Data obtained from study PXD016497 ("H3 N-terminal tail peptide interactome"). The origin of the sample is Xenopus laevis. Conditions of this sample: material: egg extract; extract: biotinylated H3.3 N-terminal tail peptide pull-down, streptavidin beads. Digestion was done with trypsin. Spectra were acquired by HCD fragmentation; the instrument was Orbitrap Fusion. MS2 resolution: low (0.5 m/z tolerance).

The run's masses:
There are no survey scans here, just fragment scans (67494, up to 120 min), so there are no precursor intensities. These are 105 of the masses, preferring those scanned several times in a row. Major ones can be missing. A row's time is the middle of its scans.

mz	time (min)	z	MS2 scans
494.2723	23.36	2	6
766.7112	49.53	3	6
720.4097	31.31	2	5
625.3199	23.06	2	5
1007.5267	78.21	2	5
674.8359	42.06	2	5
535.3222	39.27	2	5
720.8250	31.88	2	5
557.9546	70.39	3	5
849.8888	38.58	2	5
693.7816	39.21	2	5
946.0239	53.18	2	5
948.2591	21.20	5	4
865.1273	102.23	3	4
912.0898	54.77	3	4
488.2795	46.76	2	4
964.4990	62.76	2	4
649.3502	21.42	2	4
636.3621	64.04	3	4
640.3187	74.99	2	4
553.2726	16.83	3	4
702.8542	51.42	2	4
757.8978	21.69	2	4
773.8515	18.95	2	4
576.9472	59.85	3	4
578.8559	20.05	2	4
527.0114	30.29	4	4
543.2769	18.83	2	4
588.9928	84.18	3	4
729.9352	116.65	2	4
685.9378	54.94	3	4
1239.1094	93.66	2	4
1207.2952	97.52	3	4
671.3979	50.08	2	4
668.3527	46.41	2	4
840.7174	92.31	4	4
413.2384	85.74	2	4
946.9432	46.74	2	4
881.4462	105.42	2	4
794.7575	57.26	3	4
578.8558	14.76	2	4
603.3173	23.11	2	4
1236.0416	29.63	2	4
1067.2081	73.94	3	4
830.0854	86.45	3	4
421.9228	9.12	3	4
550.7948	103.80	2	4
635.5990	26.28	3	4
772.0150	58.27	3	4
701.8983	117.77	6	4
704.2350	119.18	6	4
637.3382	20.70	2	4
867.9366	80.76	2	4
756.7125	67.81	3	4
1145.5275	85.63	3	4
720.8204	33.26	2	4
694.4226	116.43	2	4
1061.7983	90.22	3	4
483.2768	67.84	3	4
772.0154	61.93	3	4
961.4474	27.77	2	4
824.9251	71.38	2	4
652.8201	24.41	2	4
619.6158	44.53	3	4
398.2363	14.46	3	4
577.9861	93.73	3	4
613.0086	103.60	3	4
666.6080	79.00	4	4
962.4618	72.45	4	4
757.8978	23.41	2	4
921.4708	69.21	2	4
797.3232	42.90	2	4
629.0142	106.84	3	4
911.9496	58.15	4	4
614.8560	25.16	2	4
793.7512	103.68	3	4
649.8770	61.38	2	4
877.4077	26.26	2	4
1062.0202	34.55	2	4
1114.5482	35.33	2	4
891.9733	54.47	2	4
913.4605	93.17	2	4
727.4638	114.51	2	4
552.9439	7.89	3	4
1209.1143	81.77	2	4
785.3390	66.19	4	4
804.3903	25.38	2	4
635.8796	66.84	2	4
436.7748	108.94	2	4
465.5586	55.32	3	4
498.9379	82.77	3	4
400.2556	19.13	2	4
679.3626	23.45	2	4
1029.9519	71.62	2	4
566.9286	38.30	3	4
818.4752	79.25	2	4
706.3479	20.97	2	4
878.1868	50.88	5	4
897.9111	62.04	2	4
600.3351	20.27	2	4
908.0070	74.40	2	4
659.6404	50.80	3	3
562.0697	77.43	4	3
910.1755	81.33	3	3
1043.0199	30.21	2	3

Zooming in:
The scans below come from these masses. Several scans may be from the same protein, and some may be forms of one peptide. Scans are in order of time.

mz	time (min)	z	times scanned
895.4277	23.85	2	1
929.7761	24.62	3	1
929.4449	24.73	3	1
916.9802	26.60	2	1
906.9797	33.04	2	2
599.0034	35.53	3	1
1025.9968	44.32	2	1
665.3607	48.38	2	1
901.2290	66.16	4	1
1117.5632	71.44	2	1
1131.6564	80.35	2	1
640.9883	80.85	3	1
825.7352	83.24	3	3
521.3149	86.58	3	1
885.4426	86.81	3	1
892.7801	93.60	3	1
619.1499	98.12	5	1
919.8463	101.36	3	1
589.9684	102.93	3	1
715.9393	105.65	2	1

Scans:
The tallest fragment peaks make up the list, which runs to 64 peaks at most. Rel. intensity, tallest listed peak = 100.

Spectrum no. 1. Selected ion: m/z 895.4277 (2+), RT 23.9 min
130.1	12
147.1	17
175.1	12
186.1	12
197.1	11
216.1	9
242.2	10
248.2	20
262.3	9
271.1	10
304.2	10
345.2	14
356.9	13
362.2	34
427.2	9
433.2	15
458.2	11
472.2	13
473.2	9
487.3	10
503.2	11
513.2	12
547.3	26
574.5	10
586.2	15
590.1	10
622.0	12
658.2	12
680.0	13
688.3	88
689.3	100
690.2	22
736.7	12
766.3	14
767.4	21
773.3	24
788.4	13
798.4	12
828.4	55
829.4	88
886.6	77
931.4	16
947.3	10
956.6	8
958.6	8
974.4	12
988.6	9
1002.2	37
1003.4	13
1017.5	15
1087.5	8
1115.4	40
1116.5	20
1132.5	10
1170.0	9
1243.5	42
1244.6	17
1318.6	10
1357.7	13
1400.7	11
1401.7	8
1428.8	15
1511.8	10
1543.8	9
Candidates:
#1 GREEWDSAALQNANTK - firm, 99%
Peaks accounted for: [(147.1, "y1"), (248.2, "y2"), (362.2, "y3"), (433.2, "y4"), (547.3, "y5"), (788.4, "y7"), (1017.5, "y10"), (1132.5, "y11"), (1318.6, "y12"), (472.2, "b4"), (658.2, "b5"), (773.3, "b6"), (931.4, "b8"), (1002.2, "b9"), (1115.4, "b10"), (1243.5, "b11"), (1357.7, "b12"), (130.1, "y1-NH3"), (345.2, "y3-NH3"), (197.1, "b2-NH3"), (186.1, "a2"), (974.4, "a9"), (1087.5, "a10"), (886.6, "p-H2O^2"), (1116.5, "b10 iso1"), (1244.6, "b11 iso1")]

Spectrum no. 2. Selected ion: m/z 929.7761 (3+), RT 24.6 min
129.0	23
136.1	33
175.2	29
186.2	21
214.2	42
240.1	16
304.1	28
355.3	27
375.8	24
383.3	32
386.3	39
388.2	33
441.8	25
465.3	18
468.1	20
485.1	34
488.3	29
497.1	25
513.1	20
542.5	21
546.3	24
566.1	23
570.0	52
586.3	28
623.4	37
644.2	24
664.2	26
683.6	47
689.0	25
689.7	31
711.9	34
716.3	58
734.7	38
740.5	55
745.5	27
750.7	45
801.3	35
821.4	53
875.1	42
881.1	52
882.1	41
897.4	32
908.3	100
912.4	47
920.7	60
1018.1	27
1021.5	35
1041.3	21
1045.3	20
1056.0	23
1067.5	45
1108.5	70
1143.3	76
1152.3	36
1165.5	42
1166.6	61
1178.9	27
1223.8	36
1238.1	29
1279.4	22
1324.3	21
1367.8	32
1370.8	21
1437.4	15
Candidates:
#1 VNEAAPEKPQDDAAN[Deamidated]AGSISSTSASVNR - speculative, 35%
#2 VNEAAPEKPQDDAANAGSISSTSASVNR via the M+1 peak - speculative, 25%
#3 VNEAAPEKPQ[Deamidated]DDAANAGSISSTSASVNR - speculative, 20%
Fragments explained for the leading candidate: [(175.2, "y1"), (388.2, "y3"), (546.3, "y5"), (821.4, "y8"), (908.3, "y9"), (1021.5, "y10"), (1108.5, "y11"), (1165.5, "y12"), (711.9, "y15^2"), (1152.3, "y23^2"), (214.2, "b2"), (485.1, "b5"), (683.6, "b13^2"), (468.1, "b5-NH3"), (186.2, "a2")]

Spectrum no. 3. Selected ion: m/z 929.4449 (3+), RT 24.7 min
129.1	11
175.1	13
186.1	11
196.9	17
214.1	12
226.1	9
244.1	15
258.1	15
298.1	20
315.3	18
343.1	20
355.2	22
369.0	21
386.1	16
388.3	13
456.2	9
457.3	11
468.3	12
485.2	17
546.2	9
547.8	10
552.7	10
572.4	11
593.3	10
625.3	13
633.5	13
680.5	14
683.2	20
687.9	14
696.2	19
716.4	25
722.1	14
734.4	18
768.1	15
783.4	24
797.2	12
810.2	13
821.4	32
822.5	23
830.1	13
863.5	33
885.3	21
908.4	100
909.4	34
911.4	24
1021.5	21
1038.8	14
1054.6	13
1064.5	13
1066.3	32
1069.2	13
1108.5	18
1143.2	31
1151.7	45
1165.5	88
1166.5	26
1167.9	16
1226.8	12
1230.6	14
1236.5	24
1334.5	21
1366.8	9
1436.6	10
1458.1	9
Candidates:
#1 VNEAAPEKPQDDAANAGSISSTSASVNR - firm, 99%
Peaks accounted for: [(175.1, "y1"), (546.2, "y5"), (734.4, "y7"), (821.4, "y8"), (908.4, "y9"), (1021.5, "y10"), (1108.5, "y11"), (1165.5, "y12"), (1236.5, "y13"), (1038.8, "y21^2"), (1151.7, "y23^2"), (768.1, "y23^3"), (214.1, "b2"), (343.1, "b3"), (485.2, "b5"), (1064.5, "b10"), (1436.6, "b14"), (716.4, "y7-H2O"), (186.1, "a2"), (457.3, "y4-H2O or a5"), (683.2, "b13^2 or a7"), (909.4, "y9 iso1"), (1166.5, "y12 iso1")]

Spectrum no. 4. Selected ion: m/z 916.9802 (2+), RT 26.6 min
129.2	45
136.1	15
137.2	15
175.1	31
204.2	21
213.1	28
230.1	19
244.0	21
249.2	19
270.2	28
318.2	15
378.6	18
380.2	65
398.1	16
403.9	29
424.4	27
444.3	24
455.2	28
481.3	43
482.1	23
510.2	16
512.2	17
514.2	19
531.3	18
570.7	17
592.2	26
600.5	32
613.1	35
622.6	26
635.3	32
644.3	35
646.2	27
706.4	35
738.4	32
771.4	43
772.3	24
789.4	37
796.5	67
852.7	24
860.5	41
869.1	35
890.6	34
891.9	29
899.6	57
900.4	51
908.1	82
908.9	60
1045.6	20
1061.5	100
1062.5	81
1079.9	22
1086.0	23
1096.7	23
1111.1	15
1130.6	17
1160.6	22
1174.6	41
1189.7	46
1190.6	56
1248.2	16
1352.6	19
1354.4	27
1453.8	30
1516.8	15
Candidates:
#1 LEHTYKPVQFEGSLGK - firm, 99%
Peaks accounted for: [(204.2, "y2"), (1061.5, "y10"), (531.3, "y10^2"), (1189.7, "y11"), (1352.6, "y12"), (1453.8, "y13"), (860.5, "y15^2"), (380.2, "b3"), (481.3, "b4"), (644.3, "b5"), (772.3, "b6"), (1096.7, "b9"), (1516.8, "b13"), (129.2, "y1-H2O"), (444.3, "y5-NH3"), (424.4, "y8-H2O^2"), (908.1, "p-H2O^2"), (136.1, "imm(Y)"), (1062.5, "y10 iso1")]

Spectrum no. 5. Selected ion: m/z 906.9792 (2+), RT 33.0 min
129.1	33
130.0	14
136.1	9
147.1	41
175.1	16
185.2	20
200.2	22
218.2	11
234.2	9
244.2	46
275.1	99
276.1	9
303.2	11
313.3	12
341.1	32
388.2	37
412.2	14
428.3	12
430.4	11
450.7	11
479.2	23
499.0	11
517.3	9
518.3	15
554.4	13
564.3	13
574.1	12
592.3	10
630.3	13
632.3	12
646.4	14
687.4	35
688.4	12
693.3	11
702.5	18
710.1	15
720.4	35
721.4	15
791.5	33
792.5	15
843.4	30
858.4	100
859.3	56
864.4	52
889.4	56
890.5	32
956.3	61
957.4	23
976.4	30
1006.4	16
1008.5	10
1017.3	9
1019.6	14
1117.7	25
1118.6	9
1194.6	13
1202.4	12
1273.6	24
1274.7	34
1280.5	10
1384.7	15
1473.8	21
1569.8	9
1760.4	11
Candidates:
#1 VLQAQGVEVPSKDSMPK - firm, 99%
Peaks accounted for: [(147.1, "y1"), (244.2, "y2"), (889.4, "y8"), (1273.6, "y12"), (341.1, "b3"), (412.2, "b4"), (1569.8, "b15"), (129.1, "y1-H2O"), (1384.7, "y13-NH3"), (185.2, "a2"), (313.3, "a3"), (890.5, "y8 iso1")]

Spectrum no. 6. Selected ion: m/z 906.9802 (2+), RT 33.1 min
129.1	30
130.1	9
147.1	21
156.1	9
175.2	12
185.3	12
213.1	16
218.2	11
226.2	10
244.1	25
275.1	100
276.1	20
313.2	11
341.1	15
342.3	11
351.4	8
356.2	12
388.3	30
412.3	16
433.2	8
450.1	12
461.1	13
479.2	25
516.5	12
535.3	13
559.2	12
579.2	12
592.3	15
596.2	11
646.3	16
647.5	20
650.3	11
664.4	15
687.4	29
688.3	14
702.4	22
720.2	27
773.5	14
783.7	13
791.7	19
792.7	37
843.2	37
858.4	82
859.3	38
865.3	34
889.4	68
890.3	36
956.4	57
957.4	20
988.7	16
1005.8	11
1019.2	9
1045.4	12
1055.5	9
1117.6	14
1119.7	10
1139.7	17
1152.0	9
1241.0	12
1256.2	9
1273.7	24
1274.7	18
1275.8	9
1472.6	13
The same precursor as scan 5 and at about the same time. The peaks in common include scan 5's b3, b4, y1, y2, y8 and y12.
Candidates:
#1 VLQAQGVEVPSKDSMPK - firm, 99%
Peaks accounted for: [(147.1, "y1"), (244.1, "y2"), (792.7, "y7"), (889.4, "y8"), (988.7, "y9"), (1117.6, "y10"), (1273.7, "y12"), (1472.6, "y14"), (213.1, "b2"), (341.1, "b3"), (412.3, "b4"), (129.1, "y1-H2O"), (226.2, "y2-H2O"), (687.4, "y6-H2O"), (579.2, "b6-H2O"), (185.3, "a2"), (313.2, "a3"), (559.2, "y5-H2O or y10^2"), (688.3, "y6-H2O iso1"), (890.3, "y8 iso1"), (1274.7, "y12 iso1")]

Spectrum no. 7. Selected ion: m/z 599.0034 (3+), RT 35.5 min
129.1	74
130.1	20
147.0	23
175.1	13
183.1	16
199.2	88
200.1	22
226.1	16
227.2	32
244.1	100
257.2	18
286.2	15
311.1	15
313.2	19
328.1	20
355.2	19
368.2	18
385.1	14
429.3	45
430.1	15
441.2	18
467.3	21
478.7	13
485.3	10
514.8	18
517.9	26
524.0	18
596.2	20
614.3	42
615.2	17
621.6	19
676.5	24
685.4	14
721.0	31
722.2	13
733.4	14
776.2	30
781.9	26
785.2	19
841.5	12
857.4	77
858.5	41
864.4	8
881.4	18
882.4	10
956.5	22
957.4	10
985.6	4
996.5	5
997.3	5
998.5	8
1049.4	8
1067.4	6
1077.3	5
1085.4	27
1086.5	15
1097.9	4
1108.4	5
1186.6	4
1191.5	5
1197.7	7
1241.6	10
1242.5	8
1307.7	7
Candidates:
#1 LLQAQGVEVPSKDSVPK - firm, 99%
Peaks accounted for: [(147.0, "y1"), (244.1, "y2"), (857.4, "y8"), (429.3, "y8^2"), (956.5, "y9"), (478.7, "y9^2"), (1085.4, "y10"), (1241.6, "y12"), (621.6, "y12^2"), (685.4, "y13^2"), (721.0, "y14^2"), (785.2, "y15^2"), (841.5, "y16^2"), (227.2, "b2"), (355.2, "b3"), (129.1, "y1-H2O"), (226.1, "y2-H2O"), (1067.4, "y10-H2O"), (676.5, "y13-H2O^2"), (199.2, "a2"), (858.5, "y8 iso1"), (957.4, "y9 iso1"), (1086.5, "y10 iso1"), (1242.5, "y12 iso1")]

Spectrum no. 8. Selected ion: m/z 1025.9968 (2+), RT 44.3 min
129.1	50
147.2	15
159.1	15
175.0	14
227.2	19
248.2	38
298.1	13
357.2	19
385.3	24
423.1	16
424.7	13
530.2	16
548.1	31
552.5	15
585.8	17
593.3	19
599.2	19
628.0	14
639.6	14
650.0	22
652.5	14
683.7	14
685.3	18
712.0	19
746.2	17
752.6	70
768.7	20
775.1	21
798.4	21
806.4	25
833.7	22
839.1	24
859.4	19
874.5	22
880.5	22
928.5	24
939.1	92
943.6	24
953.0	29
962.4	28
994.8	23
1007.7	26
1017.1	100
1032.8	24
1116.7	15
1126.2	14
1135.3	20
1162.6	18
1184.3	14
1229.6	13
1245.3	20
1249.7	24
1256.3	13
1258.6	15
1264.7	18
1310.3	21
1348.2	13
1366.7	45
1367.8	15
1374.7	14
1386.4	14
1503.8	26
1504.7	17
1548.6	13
Candidates:
#1 SSPLYHGFKEVEENWTK - firm, 99%
Peaks accounted for: [(248.2, "y2"), (806.4, "y6"), (1162.6, "y9"), (1366.7, "y11"), (939.1, "y15^2"), (175.0, "b2"), (385.3, "b4"), (685.3, "b6"), (1374.7, "b12"), (129.1, "y1-H2O"), (357.2, "a4"), (147.2, "y1 or a2"), (530.2, "b5-H2O or y4-H2O"), (548.1, "b5 or y4"), (752.6, "y12^2 or b13^2"), (1503.8, "y12 or b13"), (1017.1, "p-H2O^2"), (159.1, "imm(W)"), (1367.8, "y11 iso1")]

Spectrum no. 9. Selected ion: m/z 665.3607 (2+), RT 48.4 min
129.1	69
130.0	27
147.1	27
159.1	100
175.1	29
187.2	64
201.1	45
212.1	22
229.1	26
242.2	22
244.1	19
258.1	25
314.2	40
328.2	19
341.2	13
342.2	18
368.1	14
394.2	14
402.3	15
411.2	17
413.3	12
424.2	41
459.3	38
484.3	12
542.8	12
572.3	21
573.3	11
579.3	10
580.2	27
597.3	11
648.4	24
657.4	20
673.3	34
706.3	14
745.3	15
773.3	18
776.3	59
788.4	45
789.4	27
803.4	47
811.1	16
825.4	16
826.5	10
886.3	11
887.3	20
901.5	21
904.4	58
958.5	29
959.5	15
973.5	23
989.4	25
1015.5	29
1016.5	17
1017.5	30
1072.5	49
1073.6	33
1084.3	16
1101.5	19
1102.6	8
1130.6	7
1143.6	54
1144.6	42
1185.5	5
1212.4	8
Candidates:
#1 SVAGGGLDTIGNLR - firm, 99%
Peaks accounted for: [(175.1, "y1"), (402.3, "y3"), (459.3, "y4"), (572.3, "y5"), (673.3, "y6"), (788.4, "y7"), (901.5, "y8"), (958.5, "y9"), (1015.5, "y10"), (1072.5, "y11"), (1143.6, "y12"), (187.2, "b2"), (258.1, "b3"), (411.2, "b6-H2O"), (159.1, "a2"), (789.4, "y7 iso1"), (959.5, "y9 iso1"), (1016.5, "y10 iso1"), (1073.6, "y11 iso1"), (1144.6, "y12 iso1")]

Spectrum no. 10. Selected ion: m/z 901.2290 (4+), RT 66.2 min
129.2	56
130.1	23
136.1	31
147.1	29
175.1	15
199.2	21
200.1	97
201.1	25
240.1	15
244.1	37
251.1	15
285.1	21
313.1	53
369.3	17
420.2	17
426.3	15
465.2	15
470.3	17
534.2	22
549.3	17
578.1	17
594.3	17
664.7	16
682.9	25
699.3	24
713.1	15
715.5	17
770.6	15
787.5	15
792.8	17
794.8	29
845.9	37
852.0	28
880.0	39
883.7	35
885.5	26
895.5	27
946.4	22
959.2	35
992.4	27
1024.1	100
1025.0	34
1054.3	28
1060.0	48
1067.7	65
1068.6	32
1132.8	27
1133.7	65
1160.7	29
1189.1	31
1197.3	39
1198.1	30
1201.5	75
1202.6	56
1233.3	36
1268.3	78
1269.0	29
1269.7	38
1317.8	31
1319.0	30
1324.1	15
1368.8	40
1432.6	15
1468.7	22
Candidates:
#1 AQLLGGAQQTVAAQMSPSQFSRPGLHGPTLASVAPK - good, 90%
Peaks accounted for: [(147.1, "y1"), (244.1, "y2"), (251.1, "y5^2"), (1024.1, "y20^2"), (1067.7, "y21^2"), (1197.3, "y23^2"), (1268.3, "y25^2"), (845.9, "y25^3"), (1317.8, "y26^2"), (1432.6, "y28^2"), (200.1, "b2"), (313.1, "b3"), (426.3, "b4"), (1468.7, "b15"), (465.2, "b5-H2O"), (594.3, "b7-NH3"), (285.1, "a3")]

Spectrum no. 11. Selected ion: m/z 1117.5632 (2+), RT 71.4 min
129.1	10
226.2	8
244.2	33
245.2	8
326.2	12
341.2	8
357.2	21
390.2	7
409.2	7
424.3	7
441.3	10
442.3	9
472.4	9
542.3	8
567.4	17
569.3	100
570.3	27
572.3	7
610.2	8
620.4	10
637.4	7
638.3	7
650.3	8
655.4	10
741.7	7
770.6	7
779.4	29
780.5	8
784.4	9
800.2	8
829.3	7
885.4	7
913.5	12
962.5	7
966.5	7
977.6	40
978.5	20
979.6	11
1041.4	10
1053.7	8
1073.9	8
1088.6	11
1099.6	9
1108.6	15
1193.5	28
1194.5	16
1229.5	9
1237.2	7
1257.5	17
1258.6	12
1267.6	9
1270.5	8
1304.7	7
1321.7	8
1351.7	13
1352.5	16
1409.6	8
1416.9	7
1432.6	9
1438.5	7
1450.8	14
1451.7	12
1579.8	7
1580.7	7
Candidates:
#1 LGLGENAEEQSEPTPIPDLPK - firm, 99%
Peaks accounted for: [(244.2, "y2"), (357.2, "y3"), (472.4, "y4"), (569.3, "y5"), (779.4, "y7"), (977.6, "y9"), (1193.5, "y11"), (1321.7, "y12"), (1450.8, "y13"), (1579.8, "y14"), (341.2, "b4"), (655.4, "b7"), (784.4, "b8"), (913.5, "b9"), (1041.4, "b10"), (1257.5, "b12"), (129.1, "y1-H2O"), (226.2, "y2-H2O"), (1088.6, "y10-H2O"), (1304.7, "y12-NH3"), (567.4, "b6-NH3"), (637.4, "b7-H2O"), (1438.5, "b14-NH3"), (885.4, "a9"), (1229.5, "a12"), (1108.6, "p-H2O^2"), (570.3, "y5 iso1"), (780.5, "y7 iso1"), (978.5, "y9 iso1"), (1194.5, "y11 iso1"), (1258.6, "b12 iso1"), (1451.7, "y13 iso1"), (1580.7, "y14 iso1")]

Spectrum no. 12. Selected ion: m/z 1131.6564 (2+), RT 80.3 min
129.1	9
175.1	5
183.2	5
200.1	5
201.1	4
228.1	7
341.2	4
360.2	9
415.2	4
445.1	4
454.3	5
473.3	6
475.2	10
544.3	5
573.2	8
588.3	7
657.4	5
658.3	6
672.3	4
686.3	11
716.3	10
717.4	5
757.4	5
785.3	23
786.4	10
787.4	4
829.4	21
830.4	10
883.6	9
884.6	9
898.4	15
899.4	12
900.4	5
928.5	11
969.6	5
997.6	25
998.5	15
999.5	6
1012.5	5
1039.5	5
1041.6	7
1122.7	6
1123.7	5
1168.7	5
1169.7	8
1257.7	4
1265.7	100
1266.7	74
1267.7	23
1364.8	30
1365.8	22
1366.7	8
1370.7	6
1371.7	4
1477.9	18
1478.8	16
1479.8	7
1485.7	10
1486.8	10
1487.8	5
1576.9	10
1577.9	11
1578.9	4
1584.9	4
Candidates:
#1 LKESDIVIVPGVEGPIVTQIR - good, 90%
Peaks accounted for: [(175.1, "y1"), (883.6, "y8"), (1012.5, "y9"), (1168.7, "y11"), (1265.7, "y12"), (1364.8, "y13"), (1477.9, "y14"), (1576.9, "y15"), (573.2, "b5"), (686.3, "b6"), (785.3, "b7"), (898.4, "b8"), (997.6, "b9"), (658.3, "a6"), (757.4, "a7"), (969.6, "a9"), (1122.7, "p-H2O^2"), (786.4, "b7 iso1"), (998.5, "b9 iso1"), (1266.7, "y12 iso1"), (1365.8, "y13 iso1"), (1478.8, "y14 iso1"), (1577.9, "y15 iso1")]

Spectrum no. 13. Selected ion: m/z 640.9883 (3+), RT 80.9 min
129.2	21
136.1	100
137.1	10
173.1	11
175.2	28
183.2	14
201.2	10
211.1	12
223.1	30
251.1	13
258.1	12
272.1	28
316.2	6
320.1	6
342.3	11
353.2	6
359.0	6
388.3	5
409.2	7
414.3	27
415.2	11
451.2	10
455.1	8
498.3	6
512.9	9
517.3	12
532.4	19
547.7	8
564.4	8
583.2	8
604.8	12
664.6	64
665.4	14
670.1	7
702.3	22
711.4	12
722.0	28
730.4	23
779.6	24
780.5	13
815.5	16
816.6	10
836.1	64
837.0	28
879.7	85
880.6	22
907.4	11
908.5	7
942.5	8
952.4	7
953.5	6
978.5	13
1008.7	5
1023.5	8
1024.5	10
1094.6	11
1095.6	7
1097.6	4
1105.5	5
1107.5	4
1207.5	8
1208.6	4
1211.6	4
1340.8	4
Candidates:
#1 YSLDDYRTPVFIFER - firm, 99%
Peaks accounted for: [(175.2, "y1"), (451.2, "y3"), (564.4, "y4"), (711.4, "y5"), (907.4, "y7"), (1008.7, "y8"), (583.2, "y9^2"), (664.6, "y10^2"), (722.0, "y11^2"), (779.6, "y12^2"), (836.1, "y13^2"), (879.7, "y14^2"), (251.1, "b2"), (223.1, "a2"), (136.1, "imm(Y)"), (908.5, "y7 iso1")]

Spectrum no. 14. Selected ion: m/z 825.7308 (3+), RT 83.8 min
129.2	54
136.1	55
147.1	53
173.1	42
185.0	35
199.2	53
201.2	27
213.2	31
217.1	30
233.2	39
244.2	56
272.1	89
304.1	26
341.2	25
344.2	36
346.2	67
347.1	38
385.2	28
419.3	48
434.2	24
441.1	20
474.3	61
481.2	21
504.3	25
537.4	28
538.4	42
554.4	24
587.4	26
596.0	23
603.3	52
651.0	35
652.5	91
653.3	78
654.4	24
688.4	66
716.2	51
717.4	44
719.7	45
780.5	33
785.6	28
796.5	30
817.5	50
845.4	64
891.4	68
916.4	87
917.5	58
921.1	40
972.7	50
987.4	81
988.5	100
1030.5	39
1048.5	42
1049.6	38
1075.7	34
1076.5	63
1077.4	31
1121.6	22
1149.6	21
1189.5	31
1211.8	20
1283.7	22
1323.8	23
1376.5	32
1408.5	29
Candidates:
#1 SEESAKDDVDLDALAAEIEGAGAAK - firm, 99%
Peaks accounted for: [(147.1, "y1"), (346.2, "y4"), (474.3, "y6"), (603.3, "y7"), (845.4, "y9"), (916.4, "y10"), (987.4, "y11"), (217.1, "b2"), (504.3, "b5"), (481.2, "b9^2"), (1076.5, "b10"), (1189.5, "b11"), (688.4, "b13^2"), (780.5, "b15^2"), (201.2, "y2-NH3"), (917.5, "y10 iso1"), (1077.4, "b10 iso1")]

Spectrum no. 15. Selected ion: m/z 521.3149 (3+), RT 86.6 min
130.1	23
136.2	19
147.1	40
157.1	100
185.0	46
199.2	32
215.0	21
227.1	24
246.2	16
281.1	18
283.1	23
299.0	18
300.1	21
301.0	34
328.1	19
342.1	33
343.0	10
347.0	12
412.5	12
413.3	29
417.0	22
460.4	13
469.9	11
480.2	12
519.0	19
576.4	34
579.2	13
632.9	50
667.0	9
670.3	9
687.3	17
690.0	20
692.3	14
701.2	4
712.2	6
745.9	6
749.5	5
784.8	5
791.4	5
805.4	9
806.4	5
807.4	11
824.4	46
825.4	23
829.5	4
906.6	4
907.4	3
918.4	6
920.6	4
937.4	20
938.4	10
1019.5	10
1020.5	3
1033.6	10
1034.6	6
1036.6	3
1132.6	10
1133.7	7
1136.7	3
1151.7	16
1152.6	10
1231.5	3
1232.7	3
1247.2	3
Candidates:
#1 ALILDVIHNIDVVK - firm, 99%
Peaks accounted for: [(147.1, "y1"), (246.2, "y2"), (687.3, "y6"), (824.4, "y7"), (412.5, "y7^2"), (937.4, "y8"), (1036.6, "y9"), (519.0, "y9^2"), (1151.7, "y10"), (576.4, "y10^2"), (632.9, "y11^2"), (745.9, "y13^2"), (185.0, "b2"), (328.1, "y3-NH3"), (670.3, "y6-NH3"), (807.4, "y7-NH3"), (920.6, "y8-NH3"), (157.1, "a2"), (825.4, "y7 iso1"), (938.4, "y8 iso1"), (1152.6, "y10 iso1")]

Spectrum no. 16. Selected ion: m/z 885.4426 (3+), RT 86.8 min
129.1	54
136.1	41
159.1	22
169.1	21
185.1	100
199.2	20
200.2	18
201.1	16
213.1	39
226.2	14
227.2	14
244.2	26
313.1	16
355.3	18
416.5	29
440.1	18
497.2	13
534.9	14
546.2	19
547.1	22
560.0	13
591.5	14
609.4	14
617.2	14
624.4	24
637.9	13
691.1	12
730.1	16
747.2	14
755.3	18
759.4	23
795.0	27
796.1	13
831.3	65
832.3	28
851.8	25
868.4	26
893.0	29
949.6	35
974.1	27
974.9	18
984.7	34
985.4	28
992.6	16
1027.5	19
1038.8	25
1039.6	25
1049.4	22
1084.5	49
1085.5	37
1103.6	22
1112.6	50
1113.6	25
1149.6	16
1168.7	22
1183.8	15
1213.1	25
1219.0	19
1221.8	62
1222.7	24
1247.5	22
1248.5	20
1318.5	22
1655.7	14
Candidates:
#1 LVGSSLEALESCFAYGPVPEKENSK - firm, 99%
Peaks accounted for: [(831.3, "y7"), (1027.5, "y9"), (1084.5, "y10"), (1247.5, "y11"), (624.4, "y11^2"), (1318.5, "y12"), (1655.7, "y15"), (893.0, "y16^2"), (949.6, "y17^2"), (984.7, "y18^2"), (1049.4, "y19^2"), (1149.6, "y21^2"), (1221.8, "y23^2"), (213.1, "b2"), (129.1, "y1-H2O"), (185.1, "a2"), (136.1, "imm(Y)"), (832.3, "y7 iso1"), (1085.5, "y10 iso1"), (1248.5, "y11 iso1")]

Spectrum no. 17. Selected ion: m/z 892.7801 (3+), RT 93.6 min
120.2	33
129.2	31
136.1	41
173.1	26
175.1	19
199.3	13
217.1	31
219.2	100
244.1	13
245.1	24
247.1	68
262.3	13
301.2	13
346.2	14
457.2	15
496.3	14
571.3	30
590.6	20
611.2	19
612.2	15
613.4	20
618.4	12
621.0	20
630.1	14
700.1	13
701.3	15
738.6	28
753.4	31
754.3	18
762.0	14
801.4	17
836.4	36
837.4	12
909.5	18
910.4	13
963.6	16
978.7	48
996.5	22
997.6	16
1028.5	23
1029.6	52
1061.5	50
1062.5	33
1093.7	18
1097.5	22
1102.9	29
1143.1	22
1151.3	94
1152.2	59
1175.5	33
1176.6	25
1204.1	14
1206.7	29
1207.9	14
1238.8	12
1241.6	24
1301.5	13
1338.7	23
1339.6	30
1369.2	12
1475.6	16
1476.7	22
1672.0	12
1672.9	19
Candidates:
#1 VFEPFTGLNPVHYNPYTEPLWR - firm, 99%
Peaks accounted for: [(175.1, "y1"), (571.3, "y4"), (801.4, "y6"), (1061.5, "y8"), (1175.5, "y9"), (1475.6, "y11"), (738.6, "y11^2"), (836.4, "y13^2"), (978.7, "y16^2"), (1102.9, "y18^2"), (1151.3, "y19^2"), (247.1, "b2"), (457.2, "y3-NH3"), (1206.7, "y20-H2O^2"), (219.2, "a2"), (1338.7, "y10 or b12"), (120.2, "imm(F)"), (136.1, "imm(Y)"), (1062.5, "y8 iso1"), (1176.6, "y9 iso1")]

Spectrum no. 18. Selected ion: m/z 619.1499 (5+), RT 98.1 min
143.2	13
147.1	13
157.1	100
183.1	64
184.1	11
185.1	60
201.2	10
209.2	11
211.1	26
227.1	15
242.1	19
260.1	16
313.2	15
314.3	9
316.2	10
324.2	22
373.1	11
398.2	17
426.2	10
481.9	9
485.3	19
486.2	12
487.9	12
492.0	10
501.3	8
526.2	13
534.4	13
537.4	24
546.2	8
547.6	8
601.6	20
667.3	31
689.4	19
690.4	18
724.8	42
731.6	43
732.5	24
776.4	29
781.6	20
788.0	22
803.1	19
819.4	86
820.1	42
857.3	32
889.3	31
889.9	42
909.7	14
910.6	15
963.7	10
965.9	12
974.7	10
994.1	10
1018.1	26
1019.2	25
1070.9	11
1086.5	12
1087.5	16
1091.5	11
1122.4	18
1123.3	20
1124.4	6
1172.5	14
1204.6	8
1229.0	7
Candidates:
#1 ALAGLPILVAHSEDEIPVLRDELIHELK via the M+1 peak - firm, 99%
Peaks accounted for: [(147.1, "y1"), (260.1, "y2"), (526.2, "y4"), (788.0, "y13^2"), (974.7, "y16^2"), (1018.1, "y17^2"), (1086.5, "y18^2"), (724.8, "y18^3"), (1122.4, "y19^2"), (781.6, "y20^3"), (819.4, "y21^3"), (889.3, "y23^3"), (185.1, "b2"), (313.2, "b4"), (426.2, "b5"), (242.1, "y2-H2O"), (157.1, "a2"), (731.6, "y12^2 or b8-H2O")]

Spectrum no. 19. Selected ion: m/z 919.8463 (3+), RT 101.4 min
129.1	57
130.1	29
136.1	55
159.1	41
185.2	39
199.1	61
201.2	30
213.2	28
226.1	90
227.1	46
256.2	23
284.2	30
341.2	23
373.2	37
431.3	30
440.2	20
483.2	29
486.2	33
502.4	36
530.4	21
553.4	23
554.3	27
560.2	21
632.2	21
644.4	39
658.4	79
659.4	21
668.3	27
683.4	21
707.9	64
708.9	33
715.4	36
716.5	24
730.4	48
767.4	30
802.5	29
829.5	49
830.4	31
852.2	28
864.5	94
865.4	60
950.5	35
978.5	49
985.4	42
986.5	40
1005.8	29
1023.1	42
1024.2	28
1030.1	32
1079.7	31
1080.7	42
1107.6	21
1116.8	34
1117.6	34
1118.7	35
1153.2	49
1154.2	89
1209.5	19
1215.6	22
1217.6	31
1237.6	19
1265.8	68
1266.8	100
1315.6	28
Candidates:
#1 ILPQFIFNSRDPIVMGVVVEAGQVK via the M+1 peak - firm, 99%
Peaks accounted for: [(431.3, "y4"), (502.4, "y5"), (730.4, "y7"), (829.5, "y8"), (1116.8, "y11"), (1215.6, "y12"), (1023.1, "y19^2"), (1079.7, "y20^2"), (1153.2, "y21^2"), (1217.6, "y22^2"), (1265.8, "y23^2"), (129.1, "y1-H2O"), (199.1, "a2"), (830.4, "y8 iso1")]

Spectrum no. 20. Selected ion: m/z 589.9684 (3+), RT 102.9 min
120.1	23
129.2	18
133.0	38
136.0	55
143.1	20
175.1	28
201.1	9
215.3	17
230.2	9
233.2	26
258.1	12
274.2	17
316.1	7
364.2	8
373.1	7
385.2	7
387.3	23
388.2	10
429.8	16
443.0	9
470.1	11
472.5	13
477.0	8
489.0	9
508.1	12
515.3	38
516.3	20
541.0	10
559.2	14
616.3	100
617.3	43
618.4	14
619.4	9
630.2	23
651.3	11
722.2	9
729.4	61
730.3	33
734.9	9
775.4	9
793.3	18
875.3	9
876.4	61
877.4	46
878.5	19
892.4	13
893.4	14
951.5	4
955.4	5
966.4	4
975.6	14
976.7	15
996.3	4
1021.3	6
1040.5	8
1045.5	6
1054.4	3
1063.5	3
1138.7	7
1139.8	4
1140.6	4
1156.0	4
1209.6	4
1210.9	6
Candidates:
#1 AADGDEAYVFITQLVR - firm, 99%
Peaks accounted for: [(175.1, "y1"), (274.2, "y2"), (387.3, "y3"), (515.3, "y4"), (616.3, "y5"), (729.4, "y6"), (876.4, "y7"), (975.6, "y8"), (1138.7, "y9"), (1209.6, "y10"), (143.1, "b2"), (258.1, "b3"), (559.2, "b6"), (630.2, "b7"), (793.3, "b8"), (892.4, "b9"), (230.2, "a3"), (120.1, "imm(F)"), (136.0, "imm(Y)"), (617.3, "y5 iso1"), (730.3, "y6 iso1"), (1139.8, "y9 iso1")]

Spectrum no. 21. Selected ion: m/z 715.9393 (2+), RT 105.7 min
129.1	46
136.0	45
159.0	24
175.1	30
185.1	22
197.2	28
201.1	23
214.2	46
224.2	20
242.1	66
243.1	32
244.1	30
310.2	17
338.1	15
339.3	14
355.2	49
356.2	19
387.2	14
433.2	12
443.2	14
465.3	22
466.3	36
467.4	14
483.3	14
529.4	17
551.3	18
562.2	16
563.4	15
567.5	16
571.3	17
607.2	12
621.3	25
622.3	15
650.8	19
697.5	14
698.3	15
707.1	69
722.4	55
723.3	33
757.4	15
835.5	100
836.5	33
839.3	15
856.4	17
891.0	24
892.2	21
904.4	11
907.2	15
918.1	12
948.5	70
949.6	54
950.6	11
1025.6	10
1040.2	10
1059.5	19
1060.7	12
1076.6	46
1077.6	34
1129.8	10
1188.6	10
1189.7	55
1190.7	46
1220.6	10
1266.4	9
Candidates:
#1 QLLQLLTAYIVR - firm, 99%
Peaks accounted for: [(175.1, "y1"), (387.2, "y3"), (621.3, "y5"), (722.4, "y6"), (835.5, "y7"), (948.5, "y8"), (1076.6, "y9"), (1189.7, "y10"), (242.1, "b2"), (355.2, "b3"), (483.3, "b4"), (224.2, "b2-H2O"), (338.1, "b3-NH3"), (465.3, "b4-H2O"), (466.3, "b4-NH3"), (214.2, "a2"), (707.1, "p-H2O^2"), (136.0, "imm(Y)"), (467.4, "b4-NH3 iso1"), (723.3, "y6 iso1"), (836.5, "y7 iso1"), (949.6, "y8 iso1"), (1077.6, "y9 iso1"), (1190.7, "y10 iso1")]

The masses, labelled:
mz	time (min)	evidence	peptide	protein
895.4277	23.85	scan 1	GREEWDSAALQNANTK	UBR-type domain-containing protein (A0A974HB40)
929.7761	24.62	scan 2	VNEAAPEKPQDDAAN[Deamidated]AGSISSTSASVNR (only a guess)	a variant or close relative of UBR-type domain-containing protein (A0A974HB40), if the peptide is right
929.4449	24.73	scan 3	VNEAAPEKPQDDAANAGSISSTSASVNR	a variant or close relative of UBR-type domain-containing protein (A0A974HB40)
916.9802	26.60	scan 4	LEHTYKPVQFEGSLGK	Protein PAT1 homolog 1 (A0A974CF55)
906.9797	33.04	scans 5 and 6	VLQAQGVEVPSKDSMPK	a variant or close relative of Eukaryotic translation initiation factor 5B (A0A8J1MFI4)
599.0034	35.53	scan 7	LLQAQGVEVPSKDSVPK	Eukaryotic translation initiation factor 5B (A0A8J1MFI4)
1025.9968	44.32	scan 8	SSPLYHGFKEVEENWTK	UBR-type domain-containing protein (A0A974HB40)
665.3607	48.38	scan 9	SVAGGGLDTIGNLR	dync2h1.L
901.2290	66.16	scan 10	AQLLGGAQQTVAAQMSPSQFSRPGLHGPTLASVAPK	Protein PAT1 homolog 1 (A0A974CF55)
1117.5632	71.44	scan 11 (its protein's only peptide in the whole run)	LGLGENAEEQSEPTPIPDLPK	rcc1 (rests on one peptide)
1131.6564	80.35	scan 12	LKESDIVIVPGVEGPIVTQIR	Eukaryotic translation initiation factor 5B (A0A8J1MFI4)
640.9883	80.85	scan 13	YSLDDYRTPVFIFER	UBR-type domain-containing protein (A0A974HB40)
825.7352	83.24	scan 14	SEESAKDDVDLDALAAEIEGAGAAK	Eukaryotic translation initiation factor 5B (A0A8J1MFI4)
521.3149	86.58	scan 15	ALILDVIHNIDVVK	dync2h1.L
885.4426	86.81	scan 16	LVGSSLEALESCFAYGPVPEKENSK	UBR-type domain-containing protein (A0A974HB40)
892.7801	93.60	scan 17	VFEPFTGLNPVHYNPYTEPLWR	dync2h1.L
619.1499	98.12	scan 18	ALAGLPILVAHSEDEIPVLRDELIHELK via the M+1 peak	Eukaryotic translation initiation factor 5B (A0A8J1MFI4)
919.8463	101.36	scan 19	ILPQFIFNSRDPIVMGVVVEAGQVK via the M+1 peak	Eukaryotic translation initiation factor 5B (A0A8J1MFI4)
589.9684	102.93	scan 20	AADGDEAYVFITQLVR	a variant or close relative of UBR-type domain-containing protein (A0A974HB40)
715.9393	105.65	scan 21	QLLQLLTAYIVR	UBR-type domain-containing protein (A0A974HB40)

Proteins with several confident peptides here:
- Scans 1, 3, 8, 13, 16, 20 and 21: 7 peptides of UBR-type domain-containing protein (XELAEV_18037980mg, A0A974HB40) or of its close relatives. Scan 2 may belong here too.
- Scans 4 and 10: 2 peptides of Protein PAT1 homolog 1 (XELAEV_18035128mg, A0A974CF55). These scans cover residues 187-222 and 382-397 of its 674 residues.
- Scans 5, 6, 7, 12, 14, 18 and 19: 6 peptides of Eukaryotic translation initiation factor 5B (LOC108709719, A0A8J1MFI4) or of its close relatives.
- Scans 9, 15 and 17: 3 peptides of Cytoplasmic dynein 2 heavy chain 1 (dync2h1.L, A0A8J1MC02). These scans cover residues 358-379, 999-1012 and 1596-1609 of its 4309 residues.